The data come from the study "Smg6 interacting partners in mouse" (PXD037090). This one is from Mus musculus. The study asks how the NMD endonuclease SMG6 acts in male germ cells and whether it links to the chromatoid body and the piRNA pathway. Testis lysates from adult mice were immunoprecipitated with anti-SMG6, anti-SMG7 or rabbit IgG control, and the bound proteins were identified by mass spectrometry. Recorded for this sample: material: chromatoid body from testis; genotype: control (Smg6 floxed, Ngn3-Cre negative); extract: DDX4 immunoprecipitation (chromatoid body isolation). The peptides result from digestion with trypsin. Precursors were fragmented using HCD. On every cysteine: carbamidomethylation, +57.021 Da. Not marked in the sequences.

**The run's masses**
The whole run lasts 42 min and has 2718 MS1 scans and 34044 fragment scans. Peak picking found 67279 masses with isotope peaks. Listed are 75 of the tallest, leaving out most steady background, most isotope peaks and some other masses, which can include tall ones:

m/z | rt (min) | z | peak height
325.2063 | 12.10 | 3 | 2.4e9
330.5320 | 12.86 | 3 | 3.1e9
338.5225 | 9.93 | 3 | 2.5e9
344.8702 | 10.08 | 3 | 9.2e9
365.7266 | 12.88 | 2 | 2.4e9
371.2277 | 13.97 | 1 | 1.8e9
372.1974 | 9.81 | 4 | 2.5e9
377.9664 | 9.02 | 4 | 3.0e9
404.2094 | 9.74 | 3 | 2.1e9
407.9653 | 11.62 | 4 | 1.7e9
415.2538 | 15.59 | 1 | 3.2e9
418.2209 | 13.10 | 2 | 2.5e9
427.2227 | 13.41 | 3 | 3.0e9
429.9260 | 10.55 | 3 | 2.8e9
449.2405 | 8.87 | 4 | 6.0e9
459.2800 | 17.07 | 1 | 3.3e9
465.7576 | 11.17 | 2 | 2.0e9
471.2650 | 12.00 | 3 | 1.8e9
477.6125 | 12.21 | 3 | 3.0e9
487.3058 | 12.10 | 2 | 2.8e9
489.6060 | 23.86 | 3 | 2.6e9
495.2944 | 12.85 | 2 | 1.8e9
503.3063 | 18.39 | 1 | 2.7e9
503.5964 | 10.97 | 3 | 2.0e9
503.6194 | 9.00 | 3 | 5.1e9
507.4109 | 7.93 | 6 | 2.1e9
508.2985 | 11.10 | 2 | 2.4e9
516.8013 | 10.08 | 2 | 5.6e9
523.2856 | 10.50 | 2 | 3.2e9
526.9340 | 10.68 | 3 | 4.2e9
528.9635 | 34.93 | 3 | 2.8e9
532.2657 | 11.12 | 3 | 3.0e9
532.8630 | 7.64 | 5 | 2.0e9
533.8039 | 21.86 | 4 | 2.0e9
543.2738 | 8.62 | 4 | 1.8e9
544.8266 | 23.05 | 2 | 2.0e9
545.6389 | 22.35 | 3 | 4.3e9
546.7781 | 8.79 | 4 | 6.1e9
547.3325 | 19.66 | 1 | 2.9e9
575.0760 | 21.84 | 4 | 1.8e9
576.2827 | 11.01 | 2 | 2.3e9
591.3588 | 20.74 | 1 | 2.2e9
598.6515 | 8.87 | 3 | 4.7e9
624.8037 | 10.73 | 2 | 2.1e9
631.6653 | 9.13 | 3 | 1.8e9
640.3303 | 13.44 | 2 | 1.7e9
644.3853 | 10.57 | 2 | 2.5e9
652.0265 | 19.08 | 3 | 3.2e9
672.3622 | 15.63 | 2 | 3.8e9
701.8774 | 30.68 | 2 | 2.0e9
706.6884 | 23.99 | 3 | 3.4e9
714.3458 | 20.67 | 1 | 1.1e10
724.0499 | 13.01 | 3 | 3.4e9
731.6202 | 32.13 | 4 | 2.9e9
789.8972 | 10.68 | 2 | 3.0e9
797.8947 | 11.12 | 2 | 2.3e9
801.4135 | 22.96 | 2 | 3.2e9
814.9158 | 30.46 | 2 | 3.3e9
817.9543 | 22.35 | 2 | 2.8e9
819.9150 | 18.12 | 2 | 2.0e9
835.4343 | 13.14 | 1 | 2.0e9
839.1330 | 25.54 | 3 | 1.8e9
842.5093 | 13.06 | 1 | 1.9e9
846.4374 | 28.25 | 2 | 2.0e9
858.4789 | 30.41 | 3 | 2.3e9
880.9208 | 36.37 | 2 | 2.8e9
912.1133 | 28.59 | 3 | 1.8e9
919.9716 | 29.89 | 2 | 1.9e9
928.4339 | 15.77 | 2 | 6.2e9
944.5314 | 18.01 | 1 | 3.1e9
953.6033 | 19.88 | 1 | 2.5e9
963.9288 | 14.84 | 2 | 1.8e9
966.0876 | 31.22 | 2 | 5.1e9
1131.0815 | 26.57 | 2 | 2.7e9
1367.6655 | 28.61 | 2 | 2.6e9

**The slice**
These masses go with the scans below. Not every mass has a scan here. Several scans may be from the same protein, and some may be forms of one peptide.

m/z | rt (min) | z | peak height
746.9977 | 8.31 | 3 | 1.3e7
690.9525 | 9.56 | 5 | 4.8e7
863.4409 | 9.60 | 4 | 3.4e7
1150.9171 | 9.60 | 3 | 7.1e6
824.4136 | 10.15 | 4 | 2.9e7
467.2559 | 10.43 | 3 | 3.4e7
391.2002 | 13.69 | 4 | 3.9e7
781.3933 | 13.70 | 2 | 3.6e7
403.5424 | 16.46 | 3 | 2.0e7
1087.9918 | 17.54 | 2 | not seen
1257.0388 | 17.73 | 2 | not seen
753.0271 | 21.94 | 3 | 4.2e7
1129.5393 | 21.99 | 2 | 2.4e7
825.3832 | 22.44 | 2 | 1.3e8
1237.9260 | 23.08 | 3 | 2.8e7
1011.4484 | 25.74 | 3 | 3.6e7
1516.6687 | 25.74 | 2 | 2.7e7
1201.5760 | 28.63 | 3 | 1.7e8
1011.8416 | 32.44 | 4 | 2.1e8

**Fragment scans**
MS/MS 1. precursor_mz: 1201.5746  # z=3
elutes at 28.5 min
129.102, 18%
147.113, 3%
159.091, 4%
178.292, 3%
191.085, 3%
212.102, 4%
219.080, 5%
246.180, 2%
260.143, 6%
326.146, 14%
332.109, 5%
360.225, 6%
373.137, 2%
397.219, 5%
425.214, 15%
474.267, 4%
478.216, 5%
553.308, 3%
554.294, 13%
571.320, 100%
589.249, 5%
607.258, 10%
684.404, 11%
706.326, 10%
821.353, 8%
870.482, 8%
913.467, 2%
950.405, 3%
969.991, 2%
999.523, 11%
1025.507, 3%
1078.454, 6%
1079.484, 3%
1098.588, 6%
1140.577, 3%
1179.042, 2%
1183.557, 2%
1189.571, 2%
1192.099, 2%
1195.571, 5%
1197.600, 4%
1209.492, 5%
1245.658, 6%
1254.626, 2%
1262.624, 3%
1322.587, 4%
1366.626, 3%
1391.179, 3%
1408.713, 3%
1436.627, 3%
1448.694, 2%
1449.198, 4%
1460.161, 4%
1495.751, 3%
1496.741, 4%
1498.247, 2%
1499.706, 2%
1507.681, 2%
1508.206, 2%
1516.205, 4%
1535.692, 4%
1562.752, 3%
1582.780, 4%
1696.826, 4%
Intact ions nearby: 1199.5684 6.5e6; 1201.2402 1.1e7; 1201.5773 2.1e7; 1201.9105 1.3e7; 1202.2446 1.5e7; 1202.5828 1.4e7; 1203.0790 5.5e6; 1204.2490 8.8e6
Ranked matches: no confident match
Part of the spectrum fits: MSMKEVDEQMLNVQNKNSSYFVEWIPNNVK (3+, m/z 1201.24): 147.113 [y1+], 219.080 [b2+], 246.180 [y2+], 360.225 [y3+], 474.267 [y4+], 478.216 [b4+], 571.320 [y5+], 607.258 [b5+], 684.404 [y6+], 706.326 [b6+], 821.353 [b7+], 870.482 [y7+], 999.523 [y8+], 1078.454 [b9+], 1098.588 [y9+], 1209.492 [b10+], 1245.658 [y10+], 1322.587 [b11+], 1436.627 [b12+], 1495.751 [y12+], 1535.692 [b13+], 1582.780 [y13+], 1696.826 [y14+]

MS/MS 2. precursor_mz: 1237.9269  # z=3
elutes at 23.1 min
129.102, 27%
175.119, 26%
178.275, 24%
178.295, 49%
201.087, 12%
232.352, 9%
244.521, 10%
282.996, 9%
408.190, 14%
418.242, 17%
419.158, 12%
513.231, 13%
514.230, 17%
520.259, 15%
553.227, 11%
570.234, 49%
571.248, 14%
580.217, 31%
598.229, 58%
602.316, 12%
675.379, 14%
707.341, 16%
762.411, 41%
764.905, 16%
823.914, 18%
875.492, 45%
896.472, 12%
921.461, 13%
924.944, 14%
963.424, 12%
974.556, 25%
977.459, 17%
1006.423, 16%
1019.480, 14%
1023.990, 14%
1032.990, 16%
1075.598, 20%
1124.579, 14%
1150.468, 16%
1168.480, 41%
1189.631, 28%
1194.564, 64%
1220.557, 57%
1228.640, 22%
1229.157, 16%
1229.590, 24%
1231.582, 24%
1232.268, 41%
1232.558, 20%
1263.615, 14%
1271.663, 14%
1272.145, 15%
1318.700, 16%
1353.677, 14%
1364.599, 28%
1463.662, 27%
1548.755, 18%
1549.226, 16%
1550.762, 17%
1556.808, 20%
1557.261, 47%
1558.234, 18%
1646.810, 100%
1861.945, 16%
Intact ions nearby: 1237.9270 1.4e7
Ranked matches:
  EAMEHPYFYPVVKEQSQ[Deamidated]PCAENTVLSSGLTAAR at M+1 (confidence 65%)
  EAMEHPYFYPVVKEQ[Deamidated]SQPCAENTVLSSGLTAAR at M+1 (confidence 15%)
  EAMEHPYFYPVVKEQSQPCAENTVLSSGLTAAR at M+2 (confidence 5%)
Interpreted peaks, taking the likeliest candidate: 175.119 [y1+], 201.087 [b2+], 408.190 [int(PYF)], 418.242 [y4+], 570.234 [a5+], 580.217 [b5-H2O+], 598.229 [b5+], 675.379 [y7+], 762.411 [y8+], 823.914 [y16++], 875.492 [y9+], 924.944 [b15++], 974.556 [y10+], 1075.598 [y11+], 1150.468 [b9-H2O+], 1168.480 [b9+], 1231.582 [p-H2O+++], 1263.615 [y24-NH3++], 1272.145 [y24++], 1318.700 [y13+], 1353.677 [y25++], 1364.599 [b11+], 1463.662 [b12+], 1548.755 [y28-NH3++], 1557.261 [y28++], 1646.810 [y16+]

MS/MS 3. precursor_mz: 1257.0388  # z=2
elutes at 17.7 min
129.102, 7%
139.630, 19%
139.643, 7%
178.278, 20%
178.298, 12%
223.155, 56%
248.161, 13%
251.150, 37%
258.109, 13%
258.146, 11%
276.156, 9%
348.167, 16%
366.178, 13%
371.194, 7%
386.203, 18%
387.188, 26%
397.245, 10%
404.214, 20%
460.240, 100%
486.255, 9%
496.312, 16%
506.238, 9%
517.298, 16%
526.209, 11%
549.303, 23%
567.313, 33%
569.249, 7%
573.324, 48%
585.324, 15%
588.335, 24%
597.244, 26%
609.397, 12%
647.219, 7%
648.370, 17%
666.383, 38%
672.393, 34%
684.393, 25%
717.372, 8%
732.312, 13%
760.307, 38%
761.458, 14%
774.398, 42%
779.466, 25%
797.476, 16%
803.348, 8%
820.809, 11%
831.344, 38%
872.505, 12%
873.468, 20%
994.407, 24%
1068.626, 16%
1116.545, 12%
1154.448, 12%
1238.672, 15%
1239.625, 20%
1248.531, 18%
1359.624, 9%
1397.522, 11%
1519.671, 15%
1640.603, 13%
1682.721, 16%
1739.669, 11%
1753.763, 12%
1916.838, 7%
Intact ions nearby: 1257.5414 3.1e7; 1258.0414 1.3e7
Ranked matches:
  HIDCAYAYCNENEVGEAIQEK (confidence 99%)
Interpreted peaks: 129.102 [y1-H2O+], 223.155 [a2+], 251.150 [b2+], 258.109 [int(QE)], 258.146 [y2-H2O+], 276.156 [y2+], 348.167 [b3-H2O+], 366.178 [b3+], 371.194 [int(IQE)], 386.203 [y3-H2O+], 387.188 [y3-NH3+], 404.214 [y3+], 517.298 [y4+], 526.209 [b4+], 569.249 [a5+], 588.335 [y5+], 597.244 [b5+], 717.372 [y6+], 732.312 [a6+], 760.307 [b6+], 774.398 [y7+], 803.348 [a7+], 820.809 [b13++], 831.344 [b7+], 873.468 [y8+], 994.407 [b8+], 1116.545 [y10+], 1154.448 [b9+], 1248.531 [p-NH3++], 1359.624 [y12+], 1397.522 [b11+], 1519.671 [y13+], 1640.603 [b13+], 1682.721 [y14+], 1739.669 [b14+], 1753.763 [y15+], 1916.838 [y16+]

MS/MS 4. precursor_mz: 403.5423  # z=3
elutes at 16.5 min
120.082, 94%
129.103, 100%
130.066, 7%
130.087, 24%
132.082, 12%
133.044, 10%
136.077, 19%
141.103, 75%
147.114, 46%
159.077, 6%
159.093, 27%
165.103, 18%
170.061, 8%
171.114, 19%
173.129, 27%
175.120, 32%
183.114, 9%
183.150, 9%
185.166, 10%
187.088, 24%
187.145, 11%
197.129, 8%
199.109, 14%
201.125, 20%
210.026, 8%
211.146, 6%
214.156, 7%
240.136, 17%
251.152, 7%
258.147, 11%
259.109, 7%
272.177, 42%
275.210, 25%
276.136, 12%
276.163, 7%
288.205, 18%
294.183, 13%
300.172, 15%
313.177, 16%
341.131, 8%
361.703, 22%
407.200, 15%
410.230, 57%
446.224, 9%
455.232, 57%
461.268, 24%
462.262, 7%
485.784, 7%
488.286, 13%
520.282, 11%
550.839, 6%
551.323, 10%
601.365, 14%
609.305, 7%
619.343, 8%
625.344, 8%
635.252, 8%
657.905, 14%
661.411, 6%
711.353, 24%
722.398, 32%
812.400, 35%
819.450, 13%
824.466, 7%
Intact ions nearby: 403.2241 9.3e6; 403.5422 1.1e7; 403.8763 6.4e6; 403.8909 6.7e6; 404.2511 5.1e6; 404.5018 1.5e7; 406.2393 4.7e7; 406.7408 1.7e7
Ranked matches:
  LWPTCFEKK (confidence 99%)
Interpreted peaks: 120.082 [immonium F], 129.103 [y1-H2O+], 130.087 [y1-NH3+], 133.044 [immonium C(cam)], 147.114 [y1+], 159.093 [immonium W], 272.177 [a2+], 275.210 [y2+], 276.163 [y4++], 300.172 [b2+], 446.224 [y7-H2O++], 455.232 [y7++], 551.323 [y4+], 635.252 [int(PTCFE)], 711.353 [y5+], 812.400 [y6+]

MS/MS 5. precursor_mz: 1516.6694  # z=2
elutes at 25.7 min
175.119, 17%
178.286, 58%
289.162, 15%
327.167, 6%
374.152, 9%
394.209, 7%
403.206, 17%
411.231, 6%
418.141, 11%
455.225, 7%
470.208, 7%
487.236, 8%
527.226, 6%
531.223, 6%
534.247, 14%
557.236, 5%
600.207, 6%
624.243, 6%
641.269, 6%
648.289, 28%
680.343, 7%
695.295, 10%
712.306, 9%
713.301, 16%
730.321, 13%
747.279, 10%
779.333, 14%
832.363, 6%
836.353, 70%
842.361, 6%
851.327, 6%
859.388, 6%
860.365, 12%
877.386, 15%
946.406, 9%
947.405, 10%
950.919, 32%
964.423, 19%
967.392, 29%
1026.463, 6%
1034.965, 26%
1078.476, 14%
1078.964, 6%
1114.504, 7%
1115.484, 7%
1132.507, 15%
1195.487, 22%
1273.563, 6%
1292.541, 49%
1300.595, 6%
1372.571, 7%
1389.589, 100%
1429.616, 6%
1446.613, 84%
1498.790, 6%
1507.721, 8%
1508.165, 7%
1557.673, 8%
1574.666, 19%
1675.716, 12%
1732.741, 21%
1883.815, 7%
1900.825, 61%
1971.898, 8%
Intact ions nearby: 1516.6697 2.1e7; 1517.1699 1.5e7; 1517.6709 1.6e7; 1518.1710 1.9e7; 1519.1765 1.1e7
Ranked matches:
  GAINMGDAFSPAPAGTQGPPPMMGMNMNNR (confidence 99%)
Interpreted peaks: 175.119 [y1+], 289.162 [y2+], 327.167 [int(PAGT)], 394.209 [int(PAPAG)], 403.206 [y3+], 418.141 [int(NMGD)], 455.225 [int(PAGTQ)], 470.208 [b5-NH3+], 487.236 [b5+], 527.226 [b6-NH3+], 534.247 [y4+], 641.269 [b7-H2O+], 648.289 [y5+], 712.306 [b8-H2O+], 713.301 [b8-NH3+], 730.321 [b8+], 779.333 [y6+], 836.353 [y7+], 859.388 [b9-H2O+], 860.365 [b9-NH3+], 877.386 [b9+], 946.406 [b10-H2O+], 947.405 [b10-NH3+], 950.919 [y18++], 964.423 [b10+], 967.392 [y8+], 1026.463 [y20-NH3++], 1034.965 [y20++], 1078.476 [y21++], 1114.504 [b12-H2O+], 1115.484 [b12-NH3+], 1132.507 [b12+], 1195.487 [y10+], 1273.563 [y25++], 1292.541 [y11+], 1300.595 [b14+], 1372.571 [y12-NH3+], 1389.589 [y12+], 1446.613 [y13+], 1508.165 [p-NH3++], 1574.666 [y14+], 1675.716 [y15+], 1732.741 [y16+], 1883.815 [y18-NH3+], 1900.825 [y18+]

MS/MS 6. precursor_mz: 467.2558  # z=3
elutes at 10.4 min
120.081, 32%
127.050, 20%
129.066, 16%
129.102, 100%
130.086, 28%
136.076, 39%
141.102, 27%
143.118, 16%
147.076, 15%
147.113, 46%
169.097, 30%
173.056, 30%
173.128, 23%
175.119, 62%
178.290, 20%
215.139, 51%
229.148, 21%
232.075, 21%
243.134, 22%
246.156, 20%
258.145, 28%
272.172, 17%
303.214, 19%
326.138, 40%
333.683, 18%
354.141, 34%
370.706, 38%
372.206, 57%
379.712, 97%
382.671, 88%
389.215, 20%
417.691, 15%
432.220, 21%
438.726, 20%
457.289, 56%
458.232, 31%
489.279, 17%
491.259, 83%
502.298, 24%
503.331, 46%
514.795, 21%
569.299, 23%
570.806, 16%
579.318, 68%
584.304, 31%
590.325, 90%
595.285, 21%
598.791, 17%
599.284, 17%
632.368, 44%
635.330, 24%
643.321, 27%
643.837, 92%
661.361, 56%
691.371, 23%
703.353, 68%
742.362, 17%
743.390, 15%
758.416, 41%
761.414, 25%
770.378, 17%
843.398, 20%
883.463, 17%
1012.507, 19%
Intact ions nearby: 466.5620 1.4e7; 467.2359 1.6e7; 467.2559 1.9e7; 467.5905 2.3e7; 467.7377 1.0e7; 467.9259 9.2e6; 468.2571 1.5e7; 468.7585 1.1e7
Ranked matches:
  LEELRNQELQK (confidence 99%)
Interpreted peaks: 129.102 [y1-H2O+], 130.086 [y1-NH3+], 147.113 [y1+], 215.139 [a2+], 243.134 [b2+], 258.145 [y2-NH3+], 514.795 [y8++], 570.806 [y9-NH3++], 579.318 [y9++], 635.330 [y10-NH3++], 643.837 [y10++], 883.463 [b7+], 1012.507 [b8+]

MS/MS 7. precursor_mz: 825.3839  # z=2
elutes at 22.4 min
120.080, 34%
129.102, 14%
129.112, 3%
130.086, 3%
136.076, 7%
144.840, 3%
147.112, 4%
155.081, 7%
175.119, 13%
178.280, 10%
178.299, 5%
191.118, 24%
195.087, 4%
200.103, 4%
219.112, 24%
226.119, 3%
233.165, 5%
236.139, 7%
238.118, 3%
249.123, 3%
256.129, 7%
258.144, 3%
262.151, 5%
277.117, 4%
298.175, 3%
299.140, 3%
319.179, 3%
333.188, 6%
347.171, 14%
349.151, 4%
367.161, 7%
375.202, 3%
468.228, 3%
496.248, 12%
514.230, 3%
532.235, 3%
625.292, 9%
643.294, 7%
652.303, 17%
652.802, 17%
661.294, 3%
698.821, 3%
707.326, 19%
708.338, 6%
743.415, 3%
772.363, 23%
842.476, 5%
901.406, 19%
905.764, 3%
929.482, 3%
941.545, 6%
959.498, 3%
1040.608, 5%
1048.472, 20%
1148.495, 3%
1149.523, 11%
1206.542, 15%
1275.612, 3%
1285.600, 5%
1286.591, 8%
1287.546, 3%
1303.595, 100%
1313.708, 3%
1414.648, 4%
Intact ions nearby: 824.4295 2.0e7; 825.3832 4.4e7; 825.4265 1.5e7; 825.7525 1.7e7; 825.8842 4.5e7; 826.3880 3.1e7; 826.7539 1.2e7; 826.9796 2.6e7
Ranked matches:
  FAQPGTFEFEYASR (confidence 99%)
Interpreted peaks: 120.080 [immonium F], 129.112 [immonium R], 136.076 [immonium Y], 155.081 [int(PG)], 175.119 [y1+], 191.118 [a2+], 200.103 [int(AQ)], 219.112 [b2+], 226.119 [int(QP)], 238.118 [int(PGT-H2O)], 249.123 [int(TF)], 256.129 [int(PGT)], 262.151 [y2+], 277.117 [int(FE)], 319.179 [a3+], 333.188 [y3+], 347.171 [b3+], 496.248 [y4+], 625.292 [y5+], 643.294 [y11-H2O++], 652.303 [y11++], 652.802 [y11++ iso1], 707.326 [y12-H2O++], 772.363 [y6+], 901.406 [y7+], 1048.472 [y8+], 1149.523 [y9+], 1206.542 [y10+], 1303.595 [y11+]

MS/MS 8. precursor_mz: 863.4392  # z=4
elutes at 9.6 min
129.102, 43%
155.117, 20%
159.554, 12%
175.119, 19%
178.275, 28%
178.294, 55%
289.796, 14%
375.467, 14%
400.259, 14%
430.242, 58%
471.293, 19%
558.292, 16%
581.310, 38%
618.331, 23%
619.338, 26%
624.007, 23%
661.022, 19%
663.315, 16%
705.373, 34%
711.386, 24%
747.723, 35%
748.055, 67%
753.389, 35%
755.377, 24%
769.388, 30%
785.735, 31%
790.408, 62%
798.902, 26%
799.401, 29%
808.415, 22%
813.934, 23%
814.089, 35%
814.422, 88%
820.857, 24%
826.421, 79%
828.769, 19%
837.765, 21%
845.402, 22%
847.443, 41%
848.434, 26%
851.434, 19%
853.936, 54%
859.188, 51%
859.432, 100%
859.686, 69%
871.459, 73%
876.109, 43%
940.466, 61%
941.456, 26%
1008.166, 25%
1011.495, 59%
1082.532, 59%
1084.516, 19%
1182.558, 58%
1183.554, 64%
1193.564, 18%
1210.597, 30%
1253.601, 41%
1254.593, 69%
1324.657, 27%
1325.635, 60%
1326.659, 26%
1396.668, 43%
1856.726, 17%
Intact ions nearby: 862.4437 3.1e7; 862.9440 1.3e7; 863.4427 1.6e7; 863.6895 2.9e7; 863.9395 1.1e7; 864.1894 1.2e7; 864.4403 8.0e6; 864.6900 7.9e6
Ranked matches:
  RGPARPRPAPAIGEAEDKENQQAANGPNQPSAR (confidence 90%)
Interpreted peaks: 175.119 [y1+], 430.242 [y4+], 558.292 [y5+], 581.310 [b17+++], 624.007 [b18+++], 747.723 [b21+++], 748.055 [b21+++ iso1], 769.388 [y7+], 790.408 [b22+++], 808.415 [y8-H2O+], 813.934 [b16++], 814.089 [b23+++], 814.422 [b23+++ iso1], 826.421 [y8+], 837.765 [b24+++], 859.188 [p-NH3++++], 859.432 [p-NH3++++ iso1], 859.686 [p-NH3++++ iso2], 871.459 [b17++], 940.466 [y9+], 1011.495 [y10+], 1082.532 [y11+], 1193.564 [y12-NH3+], 1210.597 [y12+]

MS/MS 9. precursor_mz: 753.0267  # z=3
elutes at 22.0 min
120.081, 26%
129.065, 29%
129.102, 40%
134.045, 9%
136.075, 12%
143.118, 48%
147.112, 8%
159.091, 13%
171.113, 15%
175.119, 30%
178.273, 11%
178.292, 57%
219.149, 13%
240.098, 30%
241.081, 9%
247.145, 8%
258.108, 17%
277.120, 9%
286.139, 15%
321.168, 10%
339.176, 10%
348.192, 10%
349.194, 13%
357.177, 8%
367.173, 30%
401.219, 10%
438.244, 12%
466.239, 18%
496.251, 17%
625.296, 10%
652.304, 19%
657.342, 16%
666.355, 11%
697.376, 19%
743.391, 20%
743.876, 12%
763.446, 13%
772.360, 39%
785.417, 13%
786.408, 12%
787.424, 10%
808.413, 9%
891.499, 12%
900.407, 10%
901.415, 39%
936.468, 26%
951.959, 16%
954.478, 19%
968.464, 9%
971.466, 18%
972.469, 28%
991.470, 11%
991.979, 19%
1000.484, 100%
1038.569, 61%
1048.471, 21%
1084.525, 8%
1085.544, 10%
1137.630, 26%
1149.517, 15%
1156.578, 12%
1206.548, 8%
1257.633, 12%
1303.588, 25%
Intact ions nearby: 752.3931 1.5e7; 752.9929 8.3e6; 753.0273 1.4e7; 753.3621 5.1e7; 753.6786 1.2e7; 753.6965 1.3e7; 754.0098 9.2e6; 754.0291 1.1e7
Against scan 7, the neutral mass is about 607.31 Da heavier. The peaks in common include scan 7's y4+, y5+, y6+, y8+, y9+, y10+, y11+ and y11++. Shifted by that mass: that scan's b3+ to 954.478 (b8+ here).
Ranked matches:
  EQPPRFAQPGTFEFEYASR (confidence 99%)
Interpreted peaks: 120.081 [immonium F], 136.075 [immonium Y], 175.119 [y1+], 240.098 [b2-H2O+], 241.081 [b2-NH3+], 258.108 [b2+], 277.120 [int(FE)], 496.251 [y4+], 625.296 [y5+], 652.304 [y11++], 697.376 [int(PPRFAQ)], 772.360 [y6+], 808.413 [b7-H2O+], 936.468 [b8-H2O+], 951.959 [y16++], 954.478 [b8+], 991.470 [y17-H2O++], 991.979 [y17-NH3++], 1000.484 [y17++], 1048.471 [y8+], 1149.517 [y9+], 1206.548 [y10+], 1303.588 [y11+]

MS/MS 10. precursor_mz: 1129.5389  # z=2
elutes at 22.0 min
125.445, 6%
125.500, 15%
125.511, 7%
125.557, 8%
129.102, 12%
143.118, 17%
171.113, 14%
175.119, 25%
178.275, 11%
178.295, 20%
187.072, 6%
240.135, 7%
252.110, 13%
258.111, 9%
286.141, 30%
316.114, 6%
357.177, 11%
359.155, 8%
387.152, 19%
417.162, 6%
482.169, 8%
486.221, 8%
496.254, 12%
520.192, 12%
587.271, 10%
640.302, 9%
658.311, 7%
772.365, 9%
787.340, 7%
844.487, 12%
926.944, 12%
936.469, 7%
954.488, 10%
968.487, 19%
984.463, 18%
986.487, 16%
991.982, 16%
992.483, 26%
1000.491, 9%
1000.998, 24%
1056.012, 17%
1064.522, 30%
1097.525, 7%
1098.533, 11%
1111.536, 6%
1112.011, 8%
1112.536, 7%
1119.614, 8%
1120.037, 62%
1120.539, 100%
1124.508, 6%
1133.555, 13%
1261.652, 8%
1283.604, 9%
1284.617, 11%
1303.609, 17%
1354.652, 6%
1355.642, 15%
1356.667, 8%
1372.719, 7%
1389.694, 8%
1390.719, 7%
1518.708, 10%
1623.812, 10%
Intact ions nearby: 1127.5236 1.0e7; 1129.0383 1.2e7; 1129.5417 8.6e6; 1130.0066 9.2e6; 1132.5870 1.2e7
Ranked matches:
  EQPPRFAQPGTFEFEYASR at M+1 (confidence 90%)
Interpreted peaks: 175.119 [y1+], 258.111 [b2+], 496.254 [y4+], 772.365 [y6+], 936.469 [b8-H2O+], 954.488 [b8+], 991.982 [y17-NH3++], 992.483 [y17-NH3++ iso1], 1000.491 [y17++], 1000.998 [y17++ iso1], 1056.012 [y18-NH3++], 1064.522 [y18++], 1120.037 [p-H2O++], 1120.539 [p-NH3++], 1303.609 [y11+], 1356.667 [b12+]

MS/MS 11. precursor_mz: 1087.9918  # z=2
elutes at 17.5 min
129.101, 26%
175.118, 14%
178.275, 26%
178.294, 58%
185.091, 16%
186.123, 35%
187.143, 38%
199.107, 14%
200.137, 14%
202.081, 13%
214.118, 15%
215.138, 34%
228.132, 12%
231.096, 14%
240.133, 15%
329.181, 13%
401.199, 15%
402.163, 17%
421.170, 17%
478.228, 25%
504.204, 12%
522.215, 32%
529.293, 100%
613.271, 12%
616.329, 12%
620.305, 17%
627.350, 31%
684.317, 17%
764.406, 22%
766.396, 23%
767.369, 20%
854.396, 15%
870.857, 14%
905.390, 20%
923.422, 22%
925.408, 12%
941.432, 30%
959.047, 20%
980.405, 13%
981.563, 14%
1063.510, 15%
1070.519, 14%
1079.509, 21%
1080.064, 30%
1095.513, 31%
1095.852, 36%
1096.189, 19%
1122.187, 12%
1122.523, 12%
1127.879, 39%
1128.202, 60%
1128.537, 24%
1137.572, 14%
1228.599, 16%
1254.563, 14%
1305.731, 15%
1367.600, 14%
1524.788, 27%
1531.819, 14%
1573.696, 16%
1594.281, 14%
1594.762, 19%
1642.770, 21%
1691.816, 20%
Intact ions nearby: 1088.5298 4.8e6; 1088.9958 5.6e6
Ranked matches:
  TLNPGHFSSPTNNCTENSVV (confidence 90%)
Interpreted peaks: 187.143 [a2+], 215.138 [b2+], 329.181 [b3+], 401.199 [y4-NH3+], 620.305 [b6+], 684.317 [b13++], 767.369 [b7+], 854.396 [b8+], 870.857 [b16-NH3++], 923.422 [b9-H2O+], 941.432 [b9+], 1122.523 [b11-NH3+], 1367.600 [b13+]

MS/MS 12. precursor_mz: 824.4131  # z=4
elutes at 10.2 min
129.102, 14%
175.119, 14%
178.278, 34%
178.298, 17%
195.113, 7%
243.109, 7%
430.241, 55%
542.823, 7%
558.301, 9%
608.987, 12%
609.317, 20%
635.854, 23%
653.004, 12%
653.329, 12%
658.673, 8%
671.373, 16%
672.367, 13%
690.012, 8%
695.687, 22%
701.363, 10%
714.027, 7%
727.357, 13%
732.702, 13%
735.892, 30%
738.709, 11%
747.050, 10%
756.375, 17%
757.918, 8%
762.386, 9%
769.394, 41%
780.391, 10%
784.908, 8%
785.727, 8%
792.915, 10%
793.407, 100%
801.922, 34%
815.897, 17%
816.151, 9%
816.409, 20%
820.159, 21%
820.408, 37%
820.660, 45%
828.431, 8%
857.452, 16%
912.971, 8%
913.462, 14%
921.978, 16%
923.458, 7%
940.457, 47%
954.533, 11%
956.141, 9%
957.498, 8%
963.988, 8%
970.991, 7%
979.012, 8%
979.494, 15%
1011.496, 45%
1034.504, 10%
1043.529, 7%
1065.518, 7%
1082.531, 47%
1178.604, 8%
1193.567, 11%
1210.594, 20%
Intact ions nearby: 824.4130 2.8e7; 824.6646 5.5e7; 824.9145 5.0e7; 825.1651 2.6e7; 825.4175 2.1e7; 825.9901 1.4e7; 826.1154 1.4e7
Relative to scan 8, this peptide measures about 156.10 Da lighter. Shared peaks include that scan's y1+, y4+, y5+, y7+, y9+, y10+, y11+ and y12+. Shifted by that mass, divided by the ion's charge: that scan's b16++ to 735.892 (b15++ here), b17++ to 793.407 (b16++ here), b21+++ to 695.687 (b20+++ here), b24+++ to 785.727 (b23+++ here).
Ranked matches:
  GPARPRPAPAIGEAEDKENQQAANGPNQPSAR (confidence 99%)
Interpreted peaks: 175.119 [y1+], 243.109 [int(NQ)], 430.241 [y4+], 542.823 [b11++], 558.301 [y5+], 635.854 [b13++], 653.004 [b19+++], 671.373 [b14++], 695.687 [b20+++], 735.892 [b15++], 769.394 [y7+], 785.727 [b23+++], 793.407 [b16++], 820.159 [p-NH3++++], 820.408 [p-NH3++++ iso1], 820.660 [p-NH3++++ iso2], 857.452 [b17++], 912.971 [b18-H2O++], 913.462 [b18-NH3++], 921.978 [b18++], 940.457 [y9+], 954.533 [b10-NH3+], 1011.496 [y10+], 1034.504 [b20-NH3++], 1065.518 [y11-NH3+], 1082.531 [y11+], 1193.567 [y12-NH3+], 1210.594 [y12+]

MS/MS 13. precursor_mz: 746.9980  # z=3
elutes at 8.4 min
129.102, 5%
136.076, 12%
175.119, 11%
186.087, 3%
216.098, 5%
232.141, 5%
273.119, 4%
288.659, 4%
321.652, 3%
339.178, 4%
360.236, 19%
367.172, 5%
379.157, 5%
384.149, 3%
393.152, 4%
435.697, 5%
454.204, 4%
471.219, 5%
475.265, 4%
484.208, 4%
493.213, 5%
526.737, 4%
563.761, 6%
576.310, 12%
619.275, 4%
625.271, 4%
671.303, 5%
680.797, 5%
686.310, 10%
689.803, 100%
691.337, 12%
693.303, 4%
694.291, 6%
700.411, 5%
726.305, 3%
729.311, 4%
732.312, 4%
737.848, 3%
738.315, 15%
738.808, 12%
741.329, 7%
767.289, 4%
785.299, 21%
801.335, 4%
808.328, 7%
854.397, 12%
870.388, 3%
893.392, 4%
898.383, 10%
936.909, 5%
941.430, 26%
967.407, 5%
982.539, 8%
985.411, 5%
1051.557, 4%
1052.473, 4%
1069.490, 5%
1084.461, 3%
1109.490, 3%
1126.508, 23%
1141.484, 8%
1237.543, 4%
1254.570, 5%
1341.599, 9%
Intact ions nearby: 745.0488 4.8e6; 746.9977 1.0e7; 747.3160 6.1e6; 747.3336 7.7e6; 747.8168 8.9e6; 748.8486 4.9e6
Ranked matches:
  ATGHSGGGCISQGQSYDTDKGR (confidence 99%)
Interpreted peaks: 136.076 [immonium Y], 175.119 [y1+], 186.087 [int(QG)], 216.098 [int(SQ)], 232.141 [y2+], 273.119 [int(SQG)], 288.659 [y5++], 339.178 [a4+], 360.236 [y3+], 367.172 [b4+], 384.149 [b9-H2O++], 393.152 [b9++], 454.204 [b5+], 471.219 [y8++], 475.265 [y4+], 484.208 [b11-H2O++], 493.213 [b11++], 526.737 [y9-NH3++], 563.761 [y10++], 576.310 [y5+], 619.275 [y11-NH3++], 625.271 [b8+], 671.303 [y12++], 691.337 [y6+], 693.303 [b15++], 741.329 [p-NH3+++], 767.289 [b9-H2O+], 785.299 [b9+], 854.397 [y7+], 870.388 [a10+], 893.392 [y17++], 898.383 [b10+], 936.909 [y18++], 941.430 [y8+], 967.407 [b11-H2O+], 985.411 [b11+], 1052.473 [y9-NH3+], 1069.490 [y9+], 1084.461 [y21++], 1109.490 [y10-NH3+], 1126.508 [y10+], 1237.543 [y11-NH3+], 1254.570 [y11+], 1341.599 [y12+]

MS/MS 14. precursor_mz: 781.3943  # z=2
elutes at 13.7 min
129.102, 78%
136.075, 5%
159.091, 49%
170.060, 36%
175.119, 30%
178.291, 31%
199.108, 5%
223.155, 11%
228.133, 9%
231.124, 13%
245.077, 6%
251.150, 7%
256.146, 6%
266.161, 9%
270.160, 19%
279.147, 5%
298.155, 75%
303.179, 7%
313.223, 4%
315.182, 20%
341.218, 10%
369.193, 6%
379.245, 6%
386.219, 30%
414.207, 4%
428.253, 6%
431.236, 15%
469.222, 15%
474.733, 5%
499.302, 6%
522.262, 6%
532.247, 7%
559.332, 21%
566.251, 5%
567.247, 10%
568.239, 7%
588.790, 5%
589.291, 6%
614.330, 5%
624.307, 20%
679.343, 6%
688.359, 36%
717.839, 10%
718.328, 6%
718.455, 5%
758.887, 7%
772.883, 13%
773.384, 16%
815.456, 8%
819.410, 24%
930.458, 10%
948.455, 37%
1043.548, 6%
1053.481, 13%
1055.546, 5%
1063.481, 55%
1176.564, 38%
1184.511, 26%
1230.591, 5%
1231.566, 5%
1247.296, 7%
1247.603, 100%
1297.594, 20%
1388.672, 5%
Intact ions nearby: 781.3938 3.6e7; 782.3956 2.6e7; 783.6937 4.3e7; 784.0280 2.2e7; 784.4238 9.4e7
Ranked matches:
  WKALDEMEKQQR (confidence 99%)
Interpreted peaks: 159.091 [immonium W], 175.119 [y1+], 245.077 [int(DE)], 298.155 [b2-NH3+], 303.179 [y2+], 313.223 [int(KAL)], 315.182 [b2+], 369.193 [b3-NH3+], 386.219 [b3+], 414.207 [y3-NH3+], 428.253 [int(KALD)], 431.236 [y3+], 474.733 [y7++], 499.302 [b4+], 532.247 [y8++], 559.332 [y4+], 588.790 [y9++], 589.291 [y9++ iso1], 614.330 [b5+], 624.307 [y10++], 679.343 [y11-H2O++], 688.359 [y11++], 772.883 [p-NH3++], 773.384 [p-NH3++ iso1], 819.410 [y6+], 930.458 [y7-H2O+], 948.455 [y7+], 1063.481 [y8+], 1176.564 [y9+], 1230.591 [y10-NH3+], 1247.603 [y10+]

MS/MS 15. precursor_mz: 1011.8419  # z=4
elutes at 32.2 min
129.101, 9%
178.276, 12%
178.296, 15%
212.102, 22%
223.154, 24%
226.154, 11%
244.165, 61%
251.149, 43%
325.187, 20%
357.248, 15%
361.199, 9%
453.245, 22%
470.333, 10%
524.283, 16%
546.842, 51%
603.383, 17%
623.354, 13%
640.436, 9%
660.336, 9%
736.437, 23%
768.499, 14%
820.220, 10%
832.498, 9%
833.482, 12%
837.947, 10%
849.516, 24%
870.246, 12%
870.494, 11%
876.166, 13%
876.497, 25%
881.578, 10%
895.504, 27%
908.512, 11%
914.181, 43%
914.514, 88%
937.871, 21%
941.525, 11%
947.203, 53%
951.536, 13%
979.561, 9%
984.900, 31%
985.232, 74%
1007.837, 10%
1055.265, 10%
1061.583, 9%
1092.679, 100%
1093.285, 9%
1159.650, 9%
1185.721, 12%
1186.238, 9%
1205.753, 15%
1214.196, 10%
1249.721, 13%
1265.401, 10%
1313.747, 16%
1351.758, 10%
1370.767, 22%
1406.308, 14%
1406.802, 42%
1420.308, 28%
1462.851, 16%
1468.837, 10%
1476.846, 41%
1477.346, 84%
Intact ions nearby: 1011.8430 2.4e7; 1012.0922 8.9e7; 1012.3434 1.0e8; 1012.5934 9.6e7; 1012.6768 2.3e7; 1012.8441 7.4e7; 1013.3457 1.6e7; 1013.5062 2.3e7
Ranked matches:
  HLQLAIRNDEELNKLLGRVTIAQGGVLPNIQAVLLPK (confidence 40%)
Interpreted peaks: 129.101 [y1-H2O+], 212.102 [int(PN)], 223.154 [a2+], 226.154 [y2-H2O+], 244.165 [y2+], 251.149 [b2+], 325.187 [int(LPN)], 357.248 [y3+], 361.199 [b3-H2O+], 453.245 [int(PNIQ)], 470.333 [y4+], 524.283 [int(PNIQA)], 546.842 [y10++], 603.383 [y11++], 623.354 [int(PNIQAV)], 640.436 [y6+], 660.336 [b11++], 768.499 [y7+], 833.482 [b22+++], 837.947 [b14++], 876.166 [b23+++], 876.497 [b23+++ iso1], 881.578 [y8+], 914.181 [b25+++], 914.514 [b25+++ iso1], 947.203 [b26+++], 979.561 [b17++], 984.900 [b27+++], 985.232 [b27+++ iso1], 1055.265 [b29+++], 1061.583 [b9+], 1092.679 [y10+], 1185.721 [y23++], 1205.753 [y11+], 1214.196 [b21++], 1249.721 [b22++], 1265.401 [y35+++], 1313.747 [b23++], 1370.767 [b25++], 1420.308 [b26++], 1476.846 [b27++], 1477.346 [b27++ iso1]

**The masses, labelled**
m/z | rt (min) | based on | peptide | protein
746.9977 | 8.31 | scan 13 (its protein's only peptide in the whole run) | ATGHSGGGCISQGQSYDTDKGR | Fn3krp (rests on one peptide)
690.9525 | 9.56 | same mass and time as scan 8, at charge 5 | RGPARPRPAPAIGEAEDKENQQAANGPNQPSAR | Ybx3
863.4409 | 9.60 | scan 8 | RGPARPRPAPAIGEAEDKENQQAANGPNQPSAR | Ybx3
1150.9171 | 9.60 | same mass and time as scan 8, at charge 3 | RGPARPRPAPAIGEAEDKENQQAANGPNQPSAR | Ybx3
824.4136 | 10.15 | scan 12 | GPARPRPAPAIGEAEDKENQQAANGPNQPSAR | Ybx3
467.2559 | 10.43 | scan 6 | LEELRNQELQK | Pspc1
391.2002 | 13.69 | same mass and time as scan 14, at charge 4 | WKALDEMEKQQR | Pspc1
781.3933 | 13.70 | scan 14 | WKALDEMEKQQR | Pspc1
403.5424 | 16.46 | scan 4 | LWPTCFEKK | Akr1b8
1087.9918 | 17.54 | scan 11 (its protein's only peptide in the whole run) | TLNPGHFSSPTNNCTENSVV | Tcte1 (rests on one peptide)
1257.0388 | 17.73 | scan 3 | HIDCAYAYCNENEVGEAIQEK | Akr1b8
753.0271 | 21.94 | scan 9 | EQPPRFAQPGTFEFEYASR | Pspc1
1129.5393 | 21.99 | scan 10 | EQPPRFAQPGTFEFEYASR at M+1 | Pspc1
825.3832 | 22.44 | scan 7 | FAQPGTFEFEYASR | Pspc1
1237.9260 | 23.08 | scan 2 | EAMEHPYFYPVVKEQSQ[Deamidated]PCAENTVLSSGLTAAR at M+1 (uncertain) | Csnk2a2
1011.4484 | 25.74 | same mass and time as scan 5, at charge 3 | GAINMGDAFSPAPAGTQGPPPMMGMNMNNR | Pspc1
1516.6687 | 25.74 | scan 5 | GAINMGDAFSPAPAGTQGPPPMMGMNMNNR | Pspc1
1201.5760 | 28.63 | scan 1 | unlabelled | -
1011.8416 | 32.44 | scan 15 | HLQLAIRNDEELNKLLGRVTIAQGGVLPNIQAVLLPK (only a guess) | Hist1h2af (or a close relative), if the peptide is right

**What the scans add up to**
- Scans 3 and 4: 2 peptides of Aldose reductase-related protein 2 (Akr1b8, P45377). These scans cover residues 42-62 and 79-87 of its 316 residues.
- Scans 5, 6, 7, 9, 10 and 14: 5 peptides of Paraspeckle component 1 (Pspc1, Q8R326). These scans cover residues 259-289, 333-343 and 400-429 of its 523 residues.
- Scans 8 and 12: 2 peptides of Y-box-binding protein 3 (Ybx3, Q9JKB3). These scans cover residues 283-315 of its 361 residues.